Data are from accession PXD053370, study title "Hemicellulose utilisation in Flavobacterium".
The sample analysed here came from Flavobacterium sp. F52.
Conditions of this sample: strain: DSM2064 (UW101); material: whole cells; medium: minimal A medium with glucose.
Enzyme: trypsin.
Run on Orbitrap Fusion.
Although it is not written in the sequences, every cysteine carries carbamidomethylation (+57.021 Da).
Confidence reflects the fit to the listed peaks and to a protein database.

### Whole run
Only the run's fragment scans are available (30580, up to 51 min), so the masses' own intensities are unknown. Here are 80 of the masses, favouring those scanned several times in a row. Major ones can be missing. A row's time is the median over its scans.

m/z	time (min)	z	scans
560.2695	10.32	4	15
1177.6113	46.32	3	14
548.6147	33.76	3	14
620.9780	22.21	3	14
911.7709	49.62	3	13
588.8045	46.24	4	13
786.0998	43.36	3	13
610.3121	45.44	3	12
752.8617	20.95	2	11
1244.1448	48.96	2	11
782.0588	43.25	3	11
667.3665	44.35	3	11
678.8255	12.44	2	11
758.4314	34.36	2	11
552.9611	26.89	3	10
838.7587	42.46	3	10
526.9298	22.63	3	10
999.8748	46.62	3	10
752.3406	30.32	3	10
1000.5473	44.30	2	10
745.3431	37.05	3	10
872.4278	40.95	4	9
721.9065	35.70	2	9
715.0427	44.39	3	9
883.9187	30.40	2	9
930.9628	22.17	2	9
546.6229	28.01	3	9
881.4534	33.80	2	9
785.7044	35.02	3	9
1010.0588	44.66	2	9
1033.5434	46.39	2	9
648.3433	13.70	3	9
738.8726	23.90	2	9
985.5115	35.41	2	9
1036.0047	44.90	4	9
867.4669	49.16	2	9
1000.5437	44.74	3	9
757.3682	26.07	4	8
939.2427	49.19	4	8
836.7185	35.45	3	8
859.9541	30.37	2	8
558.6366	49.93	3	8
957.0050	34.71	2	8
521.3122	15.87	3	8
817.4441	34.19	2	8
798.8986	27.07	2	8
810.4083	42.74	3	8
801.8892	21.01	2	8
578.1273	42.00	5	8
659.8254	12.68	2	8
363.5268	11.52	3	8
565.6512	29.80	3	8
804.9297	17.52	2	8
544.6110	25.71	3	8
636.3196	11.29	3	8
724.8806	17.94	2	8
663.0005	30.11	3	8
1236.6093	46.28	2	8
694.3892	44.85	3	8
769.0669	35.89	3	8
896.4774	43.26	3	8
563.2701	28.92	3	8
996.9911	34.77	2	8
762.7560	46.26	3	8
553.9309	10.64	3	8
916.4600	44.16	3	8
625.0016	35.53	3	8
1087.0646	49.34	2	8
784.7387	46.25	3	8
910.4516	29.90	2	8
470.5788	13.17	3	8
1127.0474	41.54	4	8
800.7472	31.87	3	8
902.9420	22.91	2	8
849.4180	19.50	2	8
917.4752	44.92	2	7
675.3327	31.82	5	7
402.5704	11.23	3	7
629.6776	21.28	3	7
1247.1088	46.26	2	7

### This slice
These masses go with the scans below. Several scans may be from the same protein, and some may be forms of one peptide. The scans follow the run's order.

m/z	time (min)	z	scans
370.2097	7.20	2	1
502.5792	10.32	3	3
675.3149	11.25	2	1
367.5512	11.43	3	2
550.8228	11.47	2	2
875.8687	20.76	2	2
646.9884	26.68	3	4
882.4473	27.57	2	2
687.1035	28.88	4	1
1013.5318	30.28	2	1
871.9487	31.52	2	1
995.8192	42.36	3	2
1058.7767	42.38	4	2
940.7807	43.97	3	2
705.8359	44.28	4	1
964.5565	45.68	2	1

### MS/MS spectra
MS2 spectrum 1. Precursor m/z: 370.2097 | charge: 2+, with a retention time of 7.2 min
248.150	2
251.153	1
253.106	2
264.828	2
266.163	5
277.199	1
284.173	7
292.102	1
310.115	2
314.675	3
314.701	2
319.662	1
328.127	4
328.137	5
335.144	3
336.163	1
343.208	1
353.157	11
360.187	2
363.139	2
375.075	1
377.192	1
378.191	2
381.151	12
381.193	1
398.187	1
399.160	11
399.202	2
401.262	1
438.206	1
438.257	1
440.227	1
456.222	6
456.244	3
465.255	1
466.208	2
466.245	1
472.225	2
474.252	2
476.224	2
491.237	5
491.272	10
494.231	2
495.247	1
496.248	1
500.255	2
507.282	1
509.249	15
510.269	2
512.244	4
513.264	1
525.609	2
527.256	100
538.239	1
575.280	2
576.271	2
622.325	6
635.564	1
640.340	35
Match: VIAGDHK - 90%
From: Large ribosomal subunit protein uL24 (rplX, A0A1G5J8G9, Flavobacterium anhuiense)
Peak annotations: 266.16 y2-H2O, 284.17 y2, 310.12 internal GDH, 381.15 internal AGDH, 381.19 y3-H2O, 399.20 y3, 438.21 y4-H2O, 456.22 y4, 456.24 b5, 509.25 y5-H2O, 527.26 y5, 622.33 y6-H2O, 640.34 y6

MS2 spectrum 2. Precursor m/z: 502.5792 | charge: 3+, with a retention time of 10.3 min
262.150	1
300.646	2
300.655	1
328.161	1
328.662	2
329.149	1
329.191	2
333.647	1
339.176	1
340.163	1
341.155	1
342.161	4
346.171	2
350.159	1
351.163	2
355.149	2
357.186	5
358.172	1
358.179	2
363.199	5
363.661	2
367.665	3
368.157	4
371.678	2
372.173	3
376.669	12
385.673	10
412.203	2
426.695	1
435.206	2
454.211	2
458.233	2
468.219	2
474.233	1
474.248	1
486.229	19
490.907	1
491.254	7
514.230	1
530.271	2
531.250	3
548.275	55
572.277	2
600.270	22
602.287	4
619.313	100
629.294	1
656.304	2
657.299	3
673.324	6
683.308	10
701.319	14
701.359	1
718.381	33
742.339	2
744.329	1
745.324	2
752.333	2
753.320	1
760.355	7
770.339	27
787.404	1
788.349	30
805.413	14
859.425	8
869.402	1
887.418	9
Match: RAEENTSVAGQTSR - 99%
From: Proline dehydrogenase (NU08_2282, A0A444VYX1, Flavobacterium anhuiense)
Peak annotations: 262.15 y2, 329.19 a3, 339.18 b3-H2O, 340.16 b3-NH3, 342.16 b6-H2O^2, 346.17 y3-NH3, 351.16 b6^2, 357.19 b3, 358.17 internal AGQT, 363.20 y3, 385.67 b7-H2O^2, 435.21 b8-H2O^2, 458.23 a4, 468.22 b4-H2O, 474.23 y4-NH3, 486.23 b4, 491.25 y4, 530.27 y5-H2O, 531.25 y5-NH3, 548.28 y5, 572.28 a5, 600.27 b5, 602.29 y6-NH3, 619.31 y6, 657.30 b13-H2O^2, 673.32 a6, 683.31 b6-H2O, 701.32 b6, 701.36 y7-NH3, 718.38 y7, 760.36 a7, 770.34 b7-H2O, 787.40 y8-H2O, 788.35 b7, 805.41 y8, 859.43 a8, 869.40 b8-H2O, 887.42 b8

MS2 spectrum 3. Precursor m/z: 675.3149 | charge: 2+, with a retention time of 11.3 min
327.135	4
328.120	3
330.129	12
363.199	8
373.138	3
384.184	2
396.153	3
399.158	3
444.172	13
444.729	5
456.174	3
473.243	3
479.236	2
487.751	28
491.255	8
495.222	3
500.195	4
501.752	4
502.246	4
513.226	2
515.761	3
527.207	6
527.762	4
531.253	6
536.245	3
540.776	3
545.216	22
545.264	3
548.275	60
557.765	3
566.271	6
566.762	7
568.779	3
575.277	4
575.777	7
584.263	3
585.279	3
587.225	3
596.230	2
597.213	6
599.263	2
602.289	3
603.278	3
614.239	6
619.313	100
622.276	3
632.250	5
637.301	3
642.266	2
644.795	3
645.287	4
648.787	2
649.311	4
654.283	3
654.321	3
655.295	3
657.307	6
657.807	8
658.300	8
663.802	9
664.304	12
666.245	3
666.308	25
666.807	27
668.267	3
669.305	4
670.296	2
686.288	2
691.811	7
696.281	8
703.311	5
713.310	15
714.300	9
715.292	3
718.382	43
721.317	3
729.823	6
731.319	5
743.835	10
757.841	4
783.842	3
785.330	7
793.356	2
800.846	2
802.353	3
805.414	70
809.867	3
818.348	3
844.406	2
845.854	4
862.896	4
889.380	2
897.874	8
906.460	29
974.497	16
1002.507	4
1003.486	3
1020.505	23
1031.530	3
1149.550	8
Relative to scan 2, the neutral mass is about 156.10 Da lighter. The peaks in common include scan 2's y3, y4, y5, y6, y7 and y8. Moved by the same mass: that scan's b4 to 330.13 (b3 here), b5 to 444.17 (b4 here), b6 to 545.22 (b5 here), b7 to 632.25 (b6 here), b8 to 731.32 (b7 here).
Match: AEENTSVAGQTSR - 99%
From: Proline dehydrogenase (NU08_2282, A0A444VYX1, Flavobacterium anhuiense)
Peak annotations: 330.13 b3, 363.20 y3, 444.17 b4, 444.73 y9-H2O^2, 473.24 y4-H2O, 491.26 y4, 501.75 y10-H2O^2, 502.25 y10-NH3^2, 527.21 b5-H2O, 531.25 y5-NH3, 545.22 b5, 548.28 y5, 566.27 y11-H2O^2, 566.76 y11-NH3^2, 575.28 y11^2, 602.29 y6-NH3, 614.24 b6-H2O, 619.31 y6, 632.25 b6, 666.31 p-H2O^2, 666.81 p-NH3^2, 713.31 b7-H2O, 718.38 y7, 731.32 b7, 785.33 b8-NH3, 802.35 b8, 805.41 y8, 906.46 y9, 1003.49 y10-NH3, 1020.51 y10, 1149.55 y11

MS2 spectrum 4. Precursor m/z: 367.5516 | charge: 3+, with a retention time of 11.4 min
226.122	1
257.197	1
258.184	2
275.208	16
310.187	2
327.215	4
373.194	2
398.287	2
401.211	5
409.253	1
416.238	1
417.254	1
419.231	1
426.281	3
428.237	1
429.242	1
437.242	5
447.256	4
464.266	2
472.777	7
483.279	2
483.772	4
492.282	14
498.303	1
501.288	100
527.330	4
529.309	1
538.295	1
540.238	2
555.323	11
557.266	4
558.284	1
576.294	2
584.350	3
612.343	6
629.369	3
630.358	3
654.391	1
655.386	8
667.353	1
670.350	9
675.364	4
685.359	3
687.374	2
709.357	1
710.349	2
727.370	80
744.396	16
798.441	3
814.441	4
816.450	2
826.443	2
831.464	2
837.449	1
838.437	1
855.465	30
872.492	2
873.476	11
Match: VGIRVEGDKK - 99%
From: Large ribosomal subunit protein uL24 (rplX, A0A1G5J8G9, Flavobacterium anhuiense)
Peak annotations: 257.20 y2-H2O, 258.18 y2-NH3, 275.21 y2, 327.22 internal GIR, 398.29 a4, 409.25 b4-NH3, 416.24 y7^2, 426.28 b4, 429.24 y4-H2O, 447.26 y4, 464.27 y8-NH3^2, 472.78 y8^2, 492.28 y9-H2O^2, 498.30 internal IRVE, 501.29 y9^2, 558.28 y5-H2O, 576.29 y5, 654.39 b6, 675.36 y6, 798.44 a8, 814.44 y7-NH3, 826.44 b8, 831.46 y7

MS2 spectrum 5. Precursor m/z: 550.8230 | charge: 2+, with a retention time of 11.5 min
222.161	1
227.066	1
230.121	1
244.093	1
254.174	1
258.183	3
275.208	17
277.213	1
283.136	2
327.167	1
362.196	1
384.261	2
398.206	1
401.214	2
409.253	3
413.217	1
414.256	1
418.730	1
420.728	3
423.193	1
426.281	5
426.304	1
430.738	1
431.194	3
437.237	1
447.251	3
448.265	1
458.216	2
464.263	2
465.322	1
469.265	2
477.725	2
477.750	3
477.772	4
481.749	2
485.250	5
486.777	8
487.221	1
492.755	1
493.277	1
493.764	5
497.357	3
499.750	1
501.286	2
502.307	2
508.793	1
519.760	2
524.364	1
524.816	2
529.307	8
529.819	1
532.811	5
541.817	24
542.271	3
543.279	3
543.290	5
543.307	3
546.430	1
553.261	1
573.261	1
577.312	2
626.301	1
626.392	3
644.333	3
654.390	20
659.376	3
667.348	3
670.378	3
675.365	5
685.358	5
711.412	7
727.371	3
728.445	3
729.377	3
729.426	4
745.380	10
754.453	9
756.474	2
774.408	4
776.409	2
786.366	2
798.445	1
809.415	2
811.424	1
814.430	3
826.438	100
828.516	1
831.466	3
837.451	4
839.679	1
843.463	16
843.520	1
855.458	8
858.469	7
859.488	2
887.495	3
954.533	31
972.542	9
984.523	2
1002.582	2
Same neutral mass as scan 4, at another charge and at about the same time. The peaks in common include scan 4's b4, b6, b8, y2, y4, y6, y7 and y9^2.
Match: VGIRVEGDKK - 99%
From: Large ribosomal subunit protein uL24 (rplX, A0A1G5J8G9, Flavobacterium anhuiense)
Peak annotations: 254.17 b5-H2O^2, 258.18 y2-NH3, 275.21 y2, 409.25 b4-NH3, 426.28 b4, 447.25 y4, 464.26 y8-NH3^2, 477.77 b9^2, 501.29 y9^2, 541.82 p-H2O^2, 626.39 a6, 654.39 b6, 675.37 y6, 711.41 b7, 798.45 a8, 809.42 b8-NH3, 826.44 b8, 831.47 y7, 954.53 b9
Probable co-eluting peptide: DQLTDKPER (2+), giving 244.09 b2, 401.21 y3, 529.31 y4, 644.33 y5, 745.38 y6, 858.47 y7

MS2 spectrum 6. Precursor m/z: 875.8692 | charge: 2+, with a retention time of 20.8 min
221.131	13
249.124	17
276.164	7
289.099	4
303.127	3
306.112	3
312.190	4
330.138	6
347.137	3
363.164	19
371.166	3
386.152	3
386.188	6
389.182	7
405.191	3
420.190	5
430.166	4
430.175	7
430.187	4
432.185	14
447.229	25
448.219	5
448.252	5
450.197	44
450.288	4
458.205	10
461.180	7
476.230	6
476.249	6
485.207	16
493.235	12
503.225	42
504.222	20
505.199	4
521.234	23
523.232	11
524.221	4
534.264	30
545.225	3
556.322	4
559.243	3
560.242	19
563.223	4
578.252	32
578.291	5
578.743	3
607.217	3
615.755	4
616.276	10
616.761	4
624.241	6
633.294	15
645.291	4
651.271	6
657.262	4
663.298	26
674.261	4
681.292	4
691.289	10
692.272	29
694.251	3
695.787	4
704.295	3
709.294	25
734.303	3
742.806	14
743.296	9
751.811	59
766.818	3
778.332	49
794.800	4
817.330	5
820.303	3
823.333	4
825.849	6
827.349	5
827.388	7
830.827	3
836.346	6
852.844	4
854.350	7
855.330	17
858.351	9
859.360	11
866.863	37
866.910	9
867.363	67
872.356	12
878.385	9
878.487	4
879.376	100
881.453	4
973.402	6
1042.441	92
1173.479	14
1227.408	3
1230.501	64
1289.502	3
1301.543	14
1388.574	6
Match: TFNSAGMYTDESGNTR - 99%
Peak annotations: 221.13 a2, 249.12 b2, 276.16 y2, 330.14 internal NSAG, 347.14 internal SAGM, 363.16 b3, 432.19 b4-H2O, 447.23 y4, 450.20 b4, 493.24 a5, 503.23 b5-H2O, 521.23 b5, 534.26 y5, 560.24 b6-H2O, 578.25 b6, 615.76 y11^2, 645.29 y6-H2O, 651.27 y12^2, 663.30 y6, 691.29 b7-H2O, 692.27 b7-NH3, 709.29 b7, 742.81 y14-H2O^2, 743.30 y14-NH3^2, 751.81 y14^2, 778.33 y7, 854.35 b8-H2O, 855.33 b8-NH3, 866.86 p-H2O^2, 867.36 p-NH3^2, 872.36 b8, 879.38 y8, 973.40 b9, 1042.44 y9, 1173.48 y10, 1230.50 y11, 1301.54 y12, 1388.57 y13

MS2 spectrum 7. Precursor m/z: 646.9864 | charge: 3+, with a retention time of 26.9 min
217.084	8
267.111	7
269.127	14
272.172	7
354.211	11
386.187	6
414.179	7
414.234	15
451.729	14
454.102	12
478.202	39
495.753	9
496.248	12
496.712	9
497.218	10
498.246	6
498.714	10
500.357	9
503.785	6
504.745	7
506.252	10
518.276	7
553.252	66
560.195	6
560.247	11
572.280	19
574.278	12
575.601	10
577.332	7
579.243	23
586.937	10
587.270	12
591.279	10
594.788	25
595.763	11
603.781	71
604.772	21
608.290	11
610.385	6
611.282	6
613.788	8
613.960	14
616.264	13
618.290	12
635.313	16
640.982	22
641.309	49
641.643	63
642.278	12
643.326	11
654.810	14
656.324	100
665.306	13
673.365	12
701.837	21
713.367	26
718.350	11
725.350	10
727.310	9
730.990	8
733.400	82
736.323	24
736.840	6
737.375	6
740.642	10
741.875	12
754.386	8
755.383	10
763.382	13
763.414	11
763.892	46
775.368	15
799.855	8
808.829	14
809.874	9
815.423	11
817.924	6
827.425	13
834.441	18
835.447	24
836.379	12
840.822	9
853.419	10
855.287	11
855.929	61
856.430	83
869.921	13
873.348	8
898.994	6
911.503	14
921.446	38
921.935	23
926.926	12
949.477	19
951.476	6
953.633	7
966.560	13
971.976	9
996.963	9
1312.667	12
Match: PMGQTLPAGHDTPVFGASR - 90%
From: fumarylacetoacetase (NU08_1983, A0A444VZT2, Flavobacterium anhuiense)
Peak annotations: 386.19 a4, 414.18 b4, 478.20 internal PAGHD, 495.75 b10^2, 497.22 b5-H2O, 553.25 b11^2, 572.28 y11^2, 594.79 b12-H2O^2, 603.78 b12^2, 611.28 b6-NH3, 640.98 p-H2O^3, 641.31 p-NH3^3, 641.64 p-NH3^3+i, 656.32 y13^2, 701.84 b14^2, 733.40 y7, 754.39 y15-H2O^2, 763.38 y15^2, 775.37 b15^2, 827.43 y16^2, 834.44 y8, 853.42 b9, 855.93 y17^2, 856.43 y17^2+i, 921.45 y18^2, 949.48 y9

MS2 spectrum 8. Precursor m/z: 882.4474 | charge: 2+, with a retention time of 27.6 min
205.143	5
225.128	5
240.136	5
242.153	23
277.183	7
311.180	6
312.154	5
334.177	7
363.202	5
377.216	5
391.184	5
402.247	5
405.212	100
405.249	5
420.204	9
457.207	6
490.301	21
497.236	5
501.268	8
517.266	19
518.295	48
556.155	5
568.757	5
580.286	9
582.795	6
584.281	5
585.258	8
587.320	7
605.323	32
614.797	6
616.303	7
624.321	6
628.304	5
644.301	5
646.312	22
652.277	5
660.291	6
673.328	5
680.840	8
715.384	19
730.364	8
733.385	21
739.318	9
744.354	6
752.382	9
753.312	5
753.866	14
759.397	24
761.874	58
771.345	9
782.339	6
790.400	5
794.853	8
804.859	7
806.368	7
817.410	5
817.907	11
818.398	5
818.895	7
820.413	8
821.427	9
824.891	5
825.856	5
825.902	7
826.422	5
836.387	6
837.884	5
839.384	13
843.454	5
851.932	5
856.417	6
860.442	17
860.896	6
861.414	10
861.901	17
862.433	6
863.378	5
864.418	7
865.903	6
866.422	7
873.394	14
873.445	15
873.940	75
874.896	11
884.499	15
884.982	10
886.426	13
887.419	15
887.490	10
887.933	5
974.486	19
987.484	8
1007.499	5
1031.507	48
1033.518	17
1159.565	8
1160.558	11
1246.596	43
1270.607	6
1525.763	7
Match: LQYISQGNTIEDQVR - 99%
Peak annotations: 377.22 a3, 402.25 y3, 405.21 b3, 490.30 a4, 501.27 b4-NH3, 517.27 y4, 518.30 b4, 580.29 y10^2, 587.32 b5-H2O, 605.32 b5, 614.80 y11-H2O^2, 628.30 y5-H2O, 646.31 y5, 733.39 b6, 759.40 y6, 761.87 y13^2, 790.40 b7, 825.90 y14^2, 860.44 y7, 873.45 p-H2O^2, 873.94 p-NH3^2, 887.42 b8-NH3, 974.49 y8, 987.48 b9-H2O, 1031.51 y9, 1159.57 y10, 1246.60 y11

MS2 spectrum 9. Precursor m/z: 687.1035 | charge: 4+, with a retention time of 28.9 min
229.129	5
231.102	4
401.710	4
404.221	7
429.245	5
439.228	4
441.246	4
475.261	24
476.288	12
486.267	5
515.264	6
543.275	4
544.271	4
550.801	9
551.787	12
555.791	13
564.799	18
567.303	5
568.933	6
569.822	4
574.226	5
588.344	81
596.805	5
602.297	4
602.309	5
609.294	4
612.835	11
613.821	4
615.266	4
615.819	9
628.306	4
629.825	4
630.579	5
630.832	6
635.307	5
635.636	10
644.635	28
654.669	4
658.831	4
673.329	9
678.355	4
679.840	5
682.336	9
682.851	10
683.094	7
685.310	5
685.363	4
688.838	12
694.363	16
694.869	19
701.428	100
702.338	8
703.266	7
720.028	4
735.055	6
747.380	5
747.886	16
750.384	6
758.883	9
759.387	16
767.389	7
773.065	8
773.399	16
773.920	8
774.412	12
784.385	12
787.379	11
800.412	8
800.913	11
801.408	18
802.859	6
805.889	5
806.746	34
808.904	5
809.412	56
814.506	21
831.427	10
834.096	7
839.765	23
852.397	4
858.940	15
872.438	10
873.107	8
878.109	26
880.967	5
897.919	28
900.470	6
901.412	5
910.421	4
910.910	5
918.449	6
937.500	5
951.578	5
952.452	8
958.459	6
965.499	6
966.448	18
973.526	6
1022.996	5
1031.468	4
Match: LDVTDKDNKVTEYSADHIIIATGAR - 99%
From: Dihydrolipoyl dehydrogenase (NU08_0434, A0A444W545, Flavobacterium anhuiense)
Peak annotations: 229.13 y2-NH3, 404.22 y4, 475.26 y5, 476.29 y9^2, 486.27 internal KDNK, 515.26 b9^2, 544.27 b5, 555.79 b10-H2O^2, 564.80 b10^2, 588.34 y6, 612.84 y12^2, 644.64 b17^3, 658.83 y24^4, 679.84 b12^2, 682.34 b18^3, 682.85 p-NH3^4, 685.36 y13-H2O^2, 694.36 y13^2, 694.87 y13^2+i, 701.43 y7, 720.03 b19^3, 750.38 y14-NH3^2, 758.88 y14^2, 759.39 a7, 773.07 y21^3, 773.40 y21^3+i, 787.38 b7, 800.41 y15-H2O^2, 800.91 y15-NH3^2, 801.41 y15-NH3^2+i, 806.75 y22^3, 809.41 y15^2, 814.51 y8, 834.10 b23^3, 839.77 y23^3, 858.94 y16^2, 878.11 y24^3, 897.92 b16^2, 901.41 b8, 951.58 y9, 966.45 b17^2, 1023.00 b18^2

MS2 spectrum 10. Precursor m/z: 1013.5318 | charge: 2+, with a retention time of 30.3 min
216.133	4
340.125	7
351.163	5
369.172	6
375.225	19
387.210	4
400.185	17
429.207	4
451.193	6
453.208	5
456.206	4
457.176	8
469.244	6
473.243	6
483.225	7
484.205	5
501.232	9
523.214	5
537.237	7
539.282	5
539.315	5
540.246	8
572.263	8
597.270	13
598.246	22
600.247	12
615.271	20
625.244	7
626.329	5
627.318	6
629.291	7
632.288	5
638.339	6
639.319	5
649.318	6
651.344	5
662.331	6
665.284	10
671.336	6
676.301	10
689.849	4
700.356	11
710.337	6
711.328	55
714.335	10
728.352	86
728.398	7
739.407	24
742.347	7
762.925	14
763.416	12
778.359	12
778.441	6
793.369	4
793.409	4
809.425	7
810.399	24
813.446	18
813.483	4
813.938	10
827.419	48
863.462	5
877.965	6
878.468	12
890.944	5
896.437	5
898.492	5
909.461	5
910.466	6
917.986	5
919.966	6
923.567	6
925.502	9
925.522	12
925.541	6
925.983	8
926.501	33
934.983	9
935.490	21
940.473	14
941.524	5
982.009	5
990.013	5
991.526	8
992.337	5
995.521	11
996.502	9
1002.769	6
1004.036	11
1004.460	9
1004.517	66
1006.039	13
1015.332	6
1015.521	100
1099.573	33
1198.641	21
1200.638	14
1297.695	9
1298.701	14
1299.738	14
Match: unknown
Some peaks fit a peptide that may have been co-isolated: GVNETNIVVSSSVNHLVEK (2+), giving 375.23 y3, 400.19 b4, 501.23 b5, 615.27 b6, 728.35 b7, 739.41 y6, 1099.57 y10, 1198.64 y11

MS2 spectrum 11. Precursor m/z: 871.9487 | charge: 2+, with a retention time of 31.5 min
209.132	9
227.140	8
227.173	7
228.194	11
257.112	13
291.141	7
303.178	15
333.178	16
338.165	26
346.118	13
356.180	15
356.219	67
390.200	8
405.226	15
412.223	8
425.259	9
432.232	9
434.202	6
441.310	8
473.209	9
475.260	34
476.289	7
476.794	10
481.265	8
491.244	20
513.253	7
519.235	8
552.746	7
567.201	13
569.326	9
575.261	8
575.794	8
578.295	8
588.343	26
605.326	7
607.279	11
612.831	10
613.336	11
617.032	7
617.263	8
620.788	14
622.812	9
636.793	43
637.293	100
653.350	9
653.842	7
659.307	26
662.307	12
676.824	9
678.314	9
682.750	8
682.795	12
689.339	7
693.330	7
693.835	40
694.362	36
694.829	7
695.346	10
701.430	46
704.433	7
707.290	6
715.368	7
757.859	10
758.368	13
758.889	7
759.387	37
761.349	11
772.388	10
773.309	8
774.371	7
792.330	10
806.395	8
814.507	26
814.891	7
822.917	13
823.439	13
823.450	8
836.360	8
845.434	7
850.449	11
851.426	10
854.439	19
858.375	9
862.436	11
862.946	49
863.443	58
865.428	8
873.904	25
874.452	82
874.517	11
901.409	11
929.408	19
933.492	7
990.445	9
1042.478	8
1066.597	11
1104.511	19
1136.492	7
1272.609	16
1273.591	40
Compared with scan 9, the neutral mass is about 1002.50 Da lighter. Shared peaks include that scan's y5, y6, y7, y8, y9^2, y12^2, y13^2 and y14^2.
Match: [+26.0157]-VTEYSADHIIIATGAR - 85%
From: Dihydrolipoyl dehydrogenase (NU08_0434, A0A444W545, Flavobacterium anhuiense)
Peak annotations: 209.13 b2-H2O, 227.14 b2, 303.18 y3, 338.17 b3-H2O, 356.18 b3, 475.26 y5, 476.29 y9^2, 491.24 a4, 519.24 b4, 569.33 y11^2, 578.30 b10^2, 588.34 y6, 612.83 y12^2, 613.34 y12^2+i, 659.31 b6-H2O, 694.36 y13^2, 701.43 y7, 758.89 y14^2, 792.33 b7, 814.51 y8, 862.95 p-H2O^2, 863.44 p-NH3^2, 929.41 b8, 1042.48 b9, 1066.60 y10

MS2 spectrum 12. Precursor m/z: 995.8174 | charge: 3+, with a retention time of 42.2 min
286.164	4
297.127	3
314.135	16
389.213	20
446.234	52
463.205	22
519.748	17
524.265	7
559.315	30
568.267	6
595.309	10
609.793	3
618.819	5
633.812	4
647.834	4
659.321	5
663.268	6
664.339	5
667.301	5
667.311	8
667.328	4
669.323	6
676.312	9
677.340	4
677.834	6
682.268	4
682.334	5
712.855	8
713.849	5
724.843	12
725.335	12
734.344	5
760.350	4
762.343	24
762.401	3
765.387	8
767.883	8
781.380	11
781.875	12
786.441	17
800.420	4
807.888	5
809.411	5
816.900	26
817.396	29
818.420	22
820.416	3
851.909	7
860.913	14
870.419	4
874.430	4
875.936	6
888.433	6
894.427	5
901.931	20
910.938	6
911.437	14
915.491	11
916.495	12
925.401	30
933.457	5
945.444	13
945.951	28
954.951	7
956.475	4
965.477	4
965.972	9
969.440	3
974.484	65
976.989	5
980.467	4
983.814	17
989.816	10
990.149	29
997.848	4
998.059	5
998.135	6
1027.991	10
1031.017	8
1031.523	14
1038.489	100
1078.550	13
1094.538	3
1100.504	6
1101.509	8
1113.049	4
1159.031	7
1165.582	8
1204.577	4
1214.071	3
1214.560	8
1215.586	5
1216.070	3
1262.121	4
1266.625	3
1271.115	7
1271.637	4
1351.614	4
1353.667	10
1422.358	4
Match: REDDFVYLPTDPLASTSYENILGGNAK - 99%
Peak annotations: 314.14 internal PTD, 389.21 y4, 446.23 y5, 463.21 b7^2, 519.75 b8^2, 559.32 y6, 568.27 b9^2, 595.31 internal PTDPLA, 609.79 b10-H2O^2, 633.81 y12^2, 663.27 b5, 667.31 b11-H2O^2, 676.31 b11^2, 677.34 y13^2, 712.86 y14^2, 724.84 b12^2, 734.34 a6, 762.34 b6, 781.38 b13^2, 781.88 b13^2+i, 786.44 y8, 807.89 b14-H2O^2, 809.41 y16-NH3^2, 816.90 b14^2, 817.40 b14^2+i, 851.91 b15-NH3^2, 901.93 b16-H2O^2, 910.94 b16^2, 915.49 y9, 916.50 y9+i, 925.40 b7, 945.44 b17-H2O^2, 945.95 b17-NH3^2, 965.48 y19-H2O^2, 965.97 y19-NH3^2, 974.48 y19^2, 989.82 p-H2O^3, 990.15 p-NH3^3, 1031.02 y20^2, 1031.52 y20^2+i, 1038.49 b8, 1078.55 y10, 1100.50 b19^2, 1165.58 y11, 1214.07 b21^2, 1266.63 y12, 1351.61 b11, 1353.67 y13

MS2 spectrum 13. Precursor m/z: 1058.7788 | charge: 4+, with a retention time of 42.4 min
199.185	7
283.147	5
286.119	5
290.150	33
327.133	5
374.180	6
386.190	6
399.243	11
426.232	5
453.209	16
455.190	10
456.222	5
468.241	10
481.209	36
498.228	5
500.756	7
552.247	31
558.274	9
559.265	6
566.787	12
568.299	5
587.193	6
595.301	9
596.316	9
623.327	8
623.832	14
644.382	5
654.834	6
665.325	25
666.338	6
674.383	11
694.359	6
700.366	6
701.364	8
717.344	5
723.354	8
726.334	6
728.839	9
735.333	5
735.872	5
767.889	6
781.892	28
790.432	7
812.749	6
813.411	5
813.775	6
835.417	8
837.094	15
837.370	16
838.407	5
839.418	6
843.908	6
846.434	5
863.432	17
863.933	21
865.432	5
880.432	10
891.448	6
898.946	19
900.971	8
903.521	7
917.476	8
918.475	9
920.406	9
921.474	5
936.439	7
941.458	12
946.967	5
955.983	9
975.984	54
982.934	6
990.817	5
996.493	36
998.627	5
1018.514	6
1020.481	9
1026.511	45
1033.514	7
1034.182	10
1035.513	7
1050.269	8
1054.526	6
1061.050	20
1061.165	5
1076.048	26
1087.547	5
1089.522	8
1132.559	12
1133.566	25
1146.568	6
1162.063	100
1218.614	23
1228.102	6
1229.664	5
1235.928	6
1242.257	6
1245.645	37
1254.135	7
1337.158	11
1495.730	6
Match: ILVNAYNETNIPGYYAIGDVTPGQALAHVASAEGINCVEK - 90%
From: Dihydrolipoyl dehydrogenase (NU08_0434, A0A444W545, Flavobacterium anhuiense)
Peak annotations: 426.23 internal TNIP, 455.19 internal GYYA, 481.21 internal PGYY, 552.25 internal PGYYA, 665.33 internal PGYYAI, 674.38 b6, 812.75 y24^3, 898.95 y17^2, 917.48 b8, 918.48 y18-H2O^2, 975.98 y19^2, 996.49 y29^3, 1018.51 b9, 1026.51 y20^2, 1034.18 y30^3, 1054.53 p-NH3^4, 1076.05 y21^2, 1132.56 b10, 1133.57 y22^2, 1162.06 y23^2, 1218.61 y24^2, 1245.65 b11, 1254.14 y25^2

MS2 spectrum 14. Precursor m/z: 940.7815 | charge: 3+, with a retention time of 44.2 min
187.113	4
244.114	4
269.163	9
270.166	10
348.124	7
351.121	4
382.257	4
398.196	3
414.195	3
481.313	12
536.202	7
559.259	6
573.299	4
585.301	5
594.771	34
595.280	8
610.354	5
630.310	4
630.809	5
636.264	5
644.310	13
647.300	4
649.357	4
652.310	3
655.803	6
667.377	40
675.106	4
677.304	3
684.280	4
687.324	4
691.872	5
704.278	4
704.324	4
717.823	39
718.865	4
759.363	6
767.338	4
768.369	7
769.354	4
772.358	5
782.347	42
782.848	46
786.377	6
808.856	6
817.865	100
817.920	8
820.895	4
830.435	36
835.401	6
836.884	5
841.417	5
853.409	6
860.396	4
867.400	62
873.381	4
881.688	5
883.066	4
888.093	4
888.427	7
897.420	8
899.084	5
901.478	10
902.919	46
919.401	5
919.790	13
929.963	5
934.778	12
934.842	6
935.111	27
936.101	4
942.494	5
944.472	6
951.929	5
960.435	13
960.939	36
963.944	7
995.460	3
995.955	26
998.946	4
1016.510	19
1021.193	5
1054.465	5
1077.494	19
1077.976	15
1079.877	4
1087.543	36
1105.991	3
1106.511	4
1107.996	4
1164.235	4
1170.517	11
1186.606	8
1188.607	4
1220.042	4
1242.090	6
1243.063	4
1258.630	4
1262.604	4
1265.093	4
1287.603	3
Match: SIHPHPTMSEAVM[+15.9949]EAVADAYGEVIHL - 99%
From: Dihydrolipoyl dehydrogenase (NU08_0434, A0A444W545, Flavobacterium anhuiense)
Peak annotations: 269.16 y2, 348.12 internal MSE, 481.31 y4, 559.26 b10^2, 594.77 b11^2, 610.35 y5, 644.31 b12^2, 649.36 y6-H2O, 667.38 y6, 717.82 b13^2, 782.35 b14^2, 782.85 b14^2+i, 808.86 b15-H2O^2, 817.87 b15^2, 830.44 y7, 867.40 b16^2, 901.48 y8, 902.92 b17^2, 934.78 p-H2O^3, 935.11 p-NH3^3, 960.44 b18^2, 995.96 b19^2, 1016.51 y9, 1077.49 b20^2, 1087.54 y10, 1105.99 b21^2, 1170.52 b22^2, 1186.61 y11, 1220.04 b23^2, 1242.09 y23^2, 1287.60 b12

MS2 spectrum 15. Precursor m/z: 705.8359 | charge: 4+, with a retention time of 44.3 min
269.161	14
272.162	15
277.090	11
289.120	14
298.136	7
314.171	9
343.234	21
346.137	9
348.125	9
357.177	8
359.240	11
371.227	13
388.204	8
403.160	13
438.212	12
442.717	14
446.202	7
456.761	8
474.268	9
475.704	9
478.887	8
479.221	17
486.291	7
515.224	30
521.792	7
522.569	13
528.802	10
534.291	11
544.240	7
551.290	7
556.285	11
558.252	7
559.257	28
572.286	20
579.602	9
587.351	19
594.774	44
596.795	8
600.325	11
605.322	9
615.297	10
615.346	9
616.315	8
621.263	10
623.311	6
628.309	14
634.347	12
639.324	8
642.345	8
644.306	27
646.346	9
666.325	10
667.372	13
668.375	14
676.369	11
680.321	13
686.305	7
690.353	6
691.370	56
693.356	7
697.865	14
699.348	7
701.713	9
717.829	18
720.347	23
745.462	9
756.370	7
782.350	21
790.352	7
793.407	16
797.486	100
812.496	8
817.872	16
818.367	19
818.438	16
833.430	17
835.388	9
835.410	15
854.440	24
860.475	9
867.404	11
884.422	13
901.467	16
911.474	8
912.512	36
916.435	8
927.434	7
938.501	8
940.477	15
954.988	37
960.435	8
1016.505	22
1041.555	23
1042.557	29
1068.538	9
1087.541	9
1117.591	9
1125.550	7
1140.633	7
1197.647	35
The same neutral mass as scan 14, at another charge and at about the same time. The peaks in common include that scan's b15^2, b16^2, b18^2, y2, y6, y8, y9 and y10.
Match: SIHPHPTMSEAVM[+15.9949]EAVADAYGEVIHL - 90%
From: Dihydrolipoyl dehydrogenase (NU08_0434, A0A444W545, Flavobacterium anhuiense)
Peak annotations: 269.16 y2, 478.89 b13^3, 559.26 b10^2, 572.29 b5, 594.77 b11^2, 644.31 b12^2, 667.37 y6, 717.83 b13^2, 782.35 b14^2, 817.87 b15^2, 818.37 b15^2+i, 867.40 b16^2, 901.47 y8, 960.44 b18^2, 1016.51 y9, 1087.54 y10

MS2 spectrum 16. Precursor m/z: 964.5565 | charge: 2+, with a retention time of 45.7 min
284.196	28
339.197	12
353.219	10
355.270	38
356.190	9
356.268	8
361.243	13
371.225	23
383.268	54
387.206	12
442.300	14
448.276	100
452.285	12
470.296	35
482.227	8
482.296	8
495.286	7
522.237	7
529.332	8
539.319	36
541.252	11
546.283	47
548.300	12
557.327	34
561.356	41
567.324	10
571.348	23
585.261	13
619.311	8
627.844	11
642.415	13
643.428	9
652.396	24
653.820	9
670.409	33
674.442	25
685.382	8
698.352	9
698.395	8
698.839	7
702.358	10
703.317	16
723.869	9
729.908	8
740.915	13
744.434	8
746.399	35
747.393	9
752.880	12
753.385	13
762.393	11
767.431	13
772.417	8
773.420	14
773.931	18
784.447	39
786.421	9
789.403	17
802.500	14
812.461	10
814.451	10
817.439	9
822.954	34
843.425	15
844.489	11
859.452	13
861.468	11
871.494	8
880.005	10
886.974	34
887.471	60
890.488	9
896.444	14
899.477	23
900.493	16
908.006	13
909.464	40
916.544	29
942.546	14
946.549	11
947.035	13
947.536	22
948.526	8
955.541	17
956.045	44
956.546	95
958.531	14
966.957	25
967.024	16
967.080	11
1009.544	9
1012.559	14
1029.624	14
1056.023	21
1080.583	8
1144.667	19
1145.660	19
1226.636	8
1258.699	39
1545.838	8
Match: IGIVSSLNDLNQIISTIK - 99%
Peak annotations: 284.20 b3, 355.27 a4, 356.19 internal LNQ, 361.24 y3, 383.27 b4, 442.30 a5, 448.28 y4, 452.29 b5-H2O, 470.30 b5, 529.33 a6, 539.32 b6-H2O, 557.33 b6, 561.36 y5, 642.42 a7, 652.40 b7-H2O, 670.41 b7, 674.44 y6, 729.91 y13^2, 767.43 b8-NH3, 773.42 y14^2, 784.45 b8, 802.50 y7, 814.45 y15-NH3^2, 822.95 y15^2, 899.48 b9, 908.01 y17^2, 916.54 y8, 955.54 p-H2O^2, 956.05 p-NH3^2, 956.55 p-NH3^2+i, 1012.56 b10, 1029.62 y9, 1144.67 y10, 1258.70 y11, 1545.84 y14

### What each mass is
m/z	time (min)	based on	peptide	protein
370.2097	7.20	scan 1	VIAGDHK	rplX
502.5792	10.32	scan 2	RAEENTSVAGQTSR	Proline dehydrogenase (A0A444VYX1)
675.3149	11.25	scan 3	AEENTSVAGQTSR	Proline dehydrogenase (A0A444VYX1)
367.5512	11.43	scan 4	VGIRVEGDKK	rplX
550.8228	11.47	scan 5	VGIRVEGDKK	rplX
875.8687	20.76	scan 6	TFNSAGMYTDESGNTR	-
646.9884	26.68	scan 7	PMGQTLPAGHDTPVFGASR	fumarylacetoacetase (A0A444VZT2)
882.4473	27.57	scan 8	LQYISQGNTIEDQVR	-
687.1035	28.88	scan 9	LDVTDKDNKVTEYSADHIIIATGAR	Dihydrolipoyl dehydrogenase (A0A444W545)
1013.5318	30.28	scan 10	no label	-
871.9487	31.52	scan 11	[+26.0157]-VTEYSADHIIIATGAR	Dihydrolipoyl dehydrogenase (A0A444W545)
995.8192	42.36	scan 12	REDDFVYLPTDPLASTSYENILGGNAK	-
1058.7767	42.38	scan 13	ILVNAYNETNIPGYYAIGDVTPGQALAHVASAEGINCVEK	Dihydrolipoyl dehydrogenase (A0A444W545)
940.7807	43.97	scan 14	SIHPHPTMSEAVM[+15.9949]EAVADAYGEVIHL	Dihydrolipoyl dehydrogenase (A0A444W545)
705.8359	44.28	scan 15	SIHPHPTMSEAVM[+15.9949]EAVADAYGEVIHL	Dihydrolipoyl dehydrogenase (A0A444W545)
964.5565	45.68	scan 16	IGIVSSLNDLNQIISTIK	-

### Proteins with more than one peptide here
- Scans 1, 4 and 5: 2 peptides of Large ribosomal subunit protein uL24 (rplX, A0A1G5J8G9, Flavobacterium anhuiense). These scans cover residues 14-20 and 84-93 of its 104 residues.
- Scans 2 and 3: 2 peptides of Proline dehydrogenase (NU08_2282, A0A444VYX1, Flavobacterium anhuiense). These scans cover residues 361-374 of its 389 residues.
- Scans 9, 11, 13, 14 and 15: 4 peptides of Dihydrolipoyl dehydrogenase (NU08_0434, A0A444W545, Flavobacterium anhuiense). These scans cover residues 120-144, 290-329 and 437-462 of its 462 residues.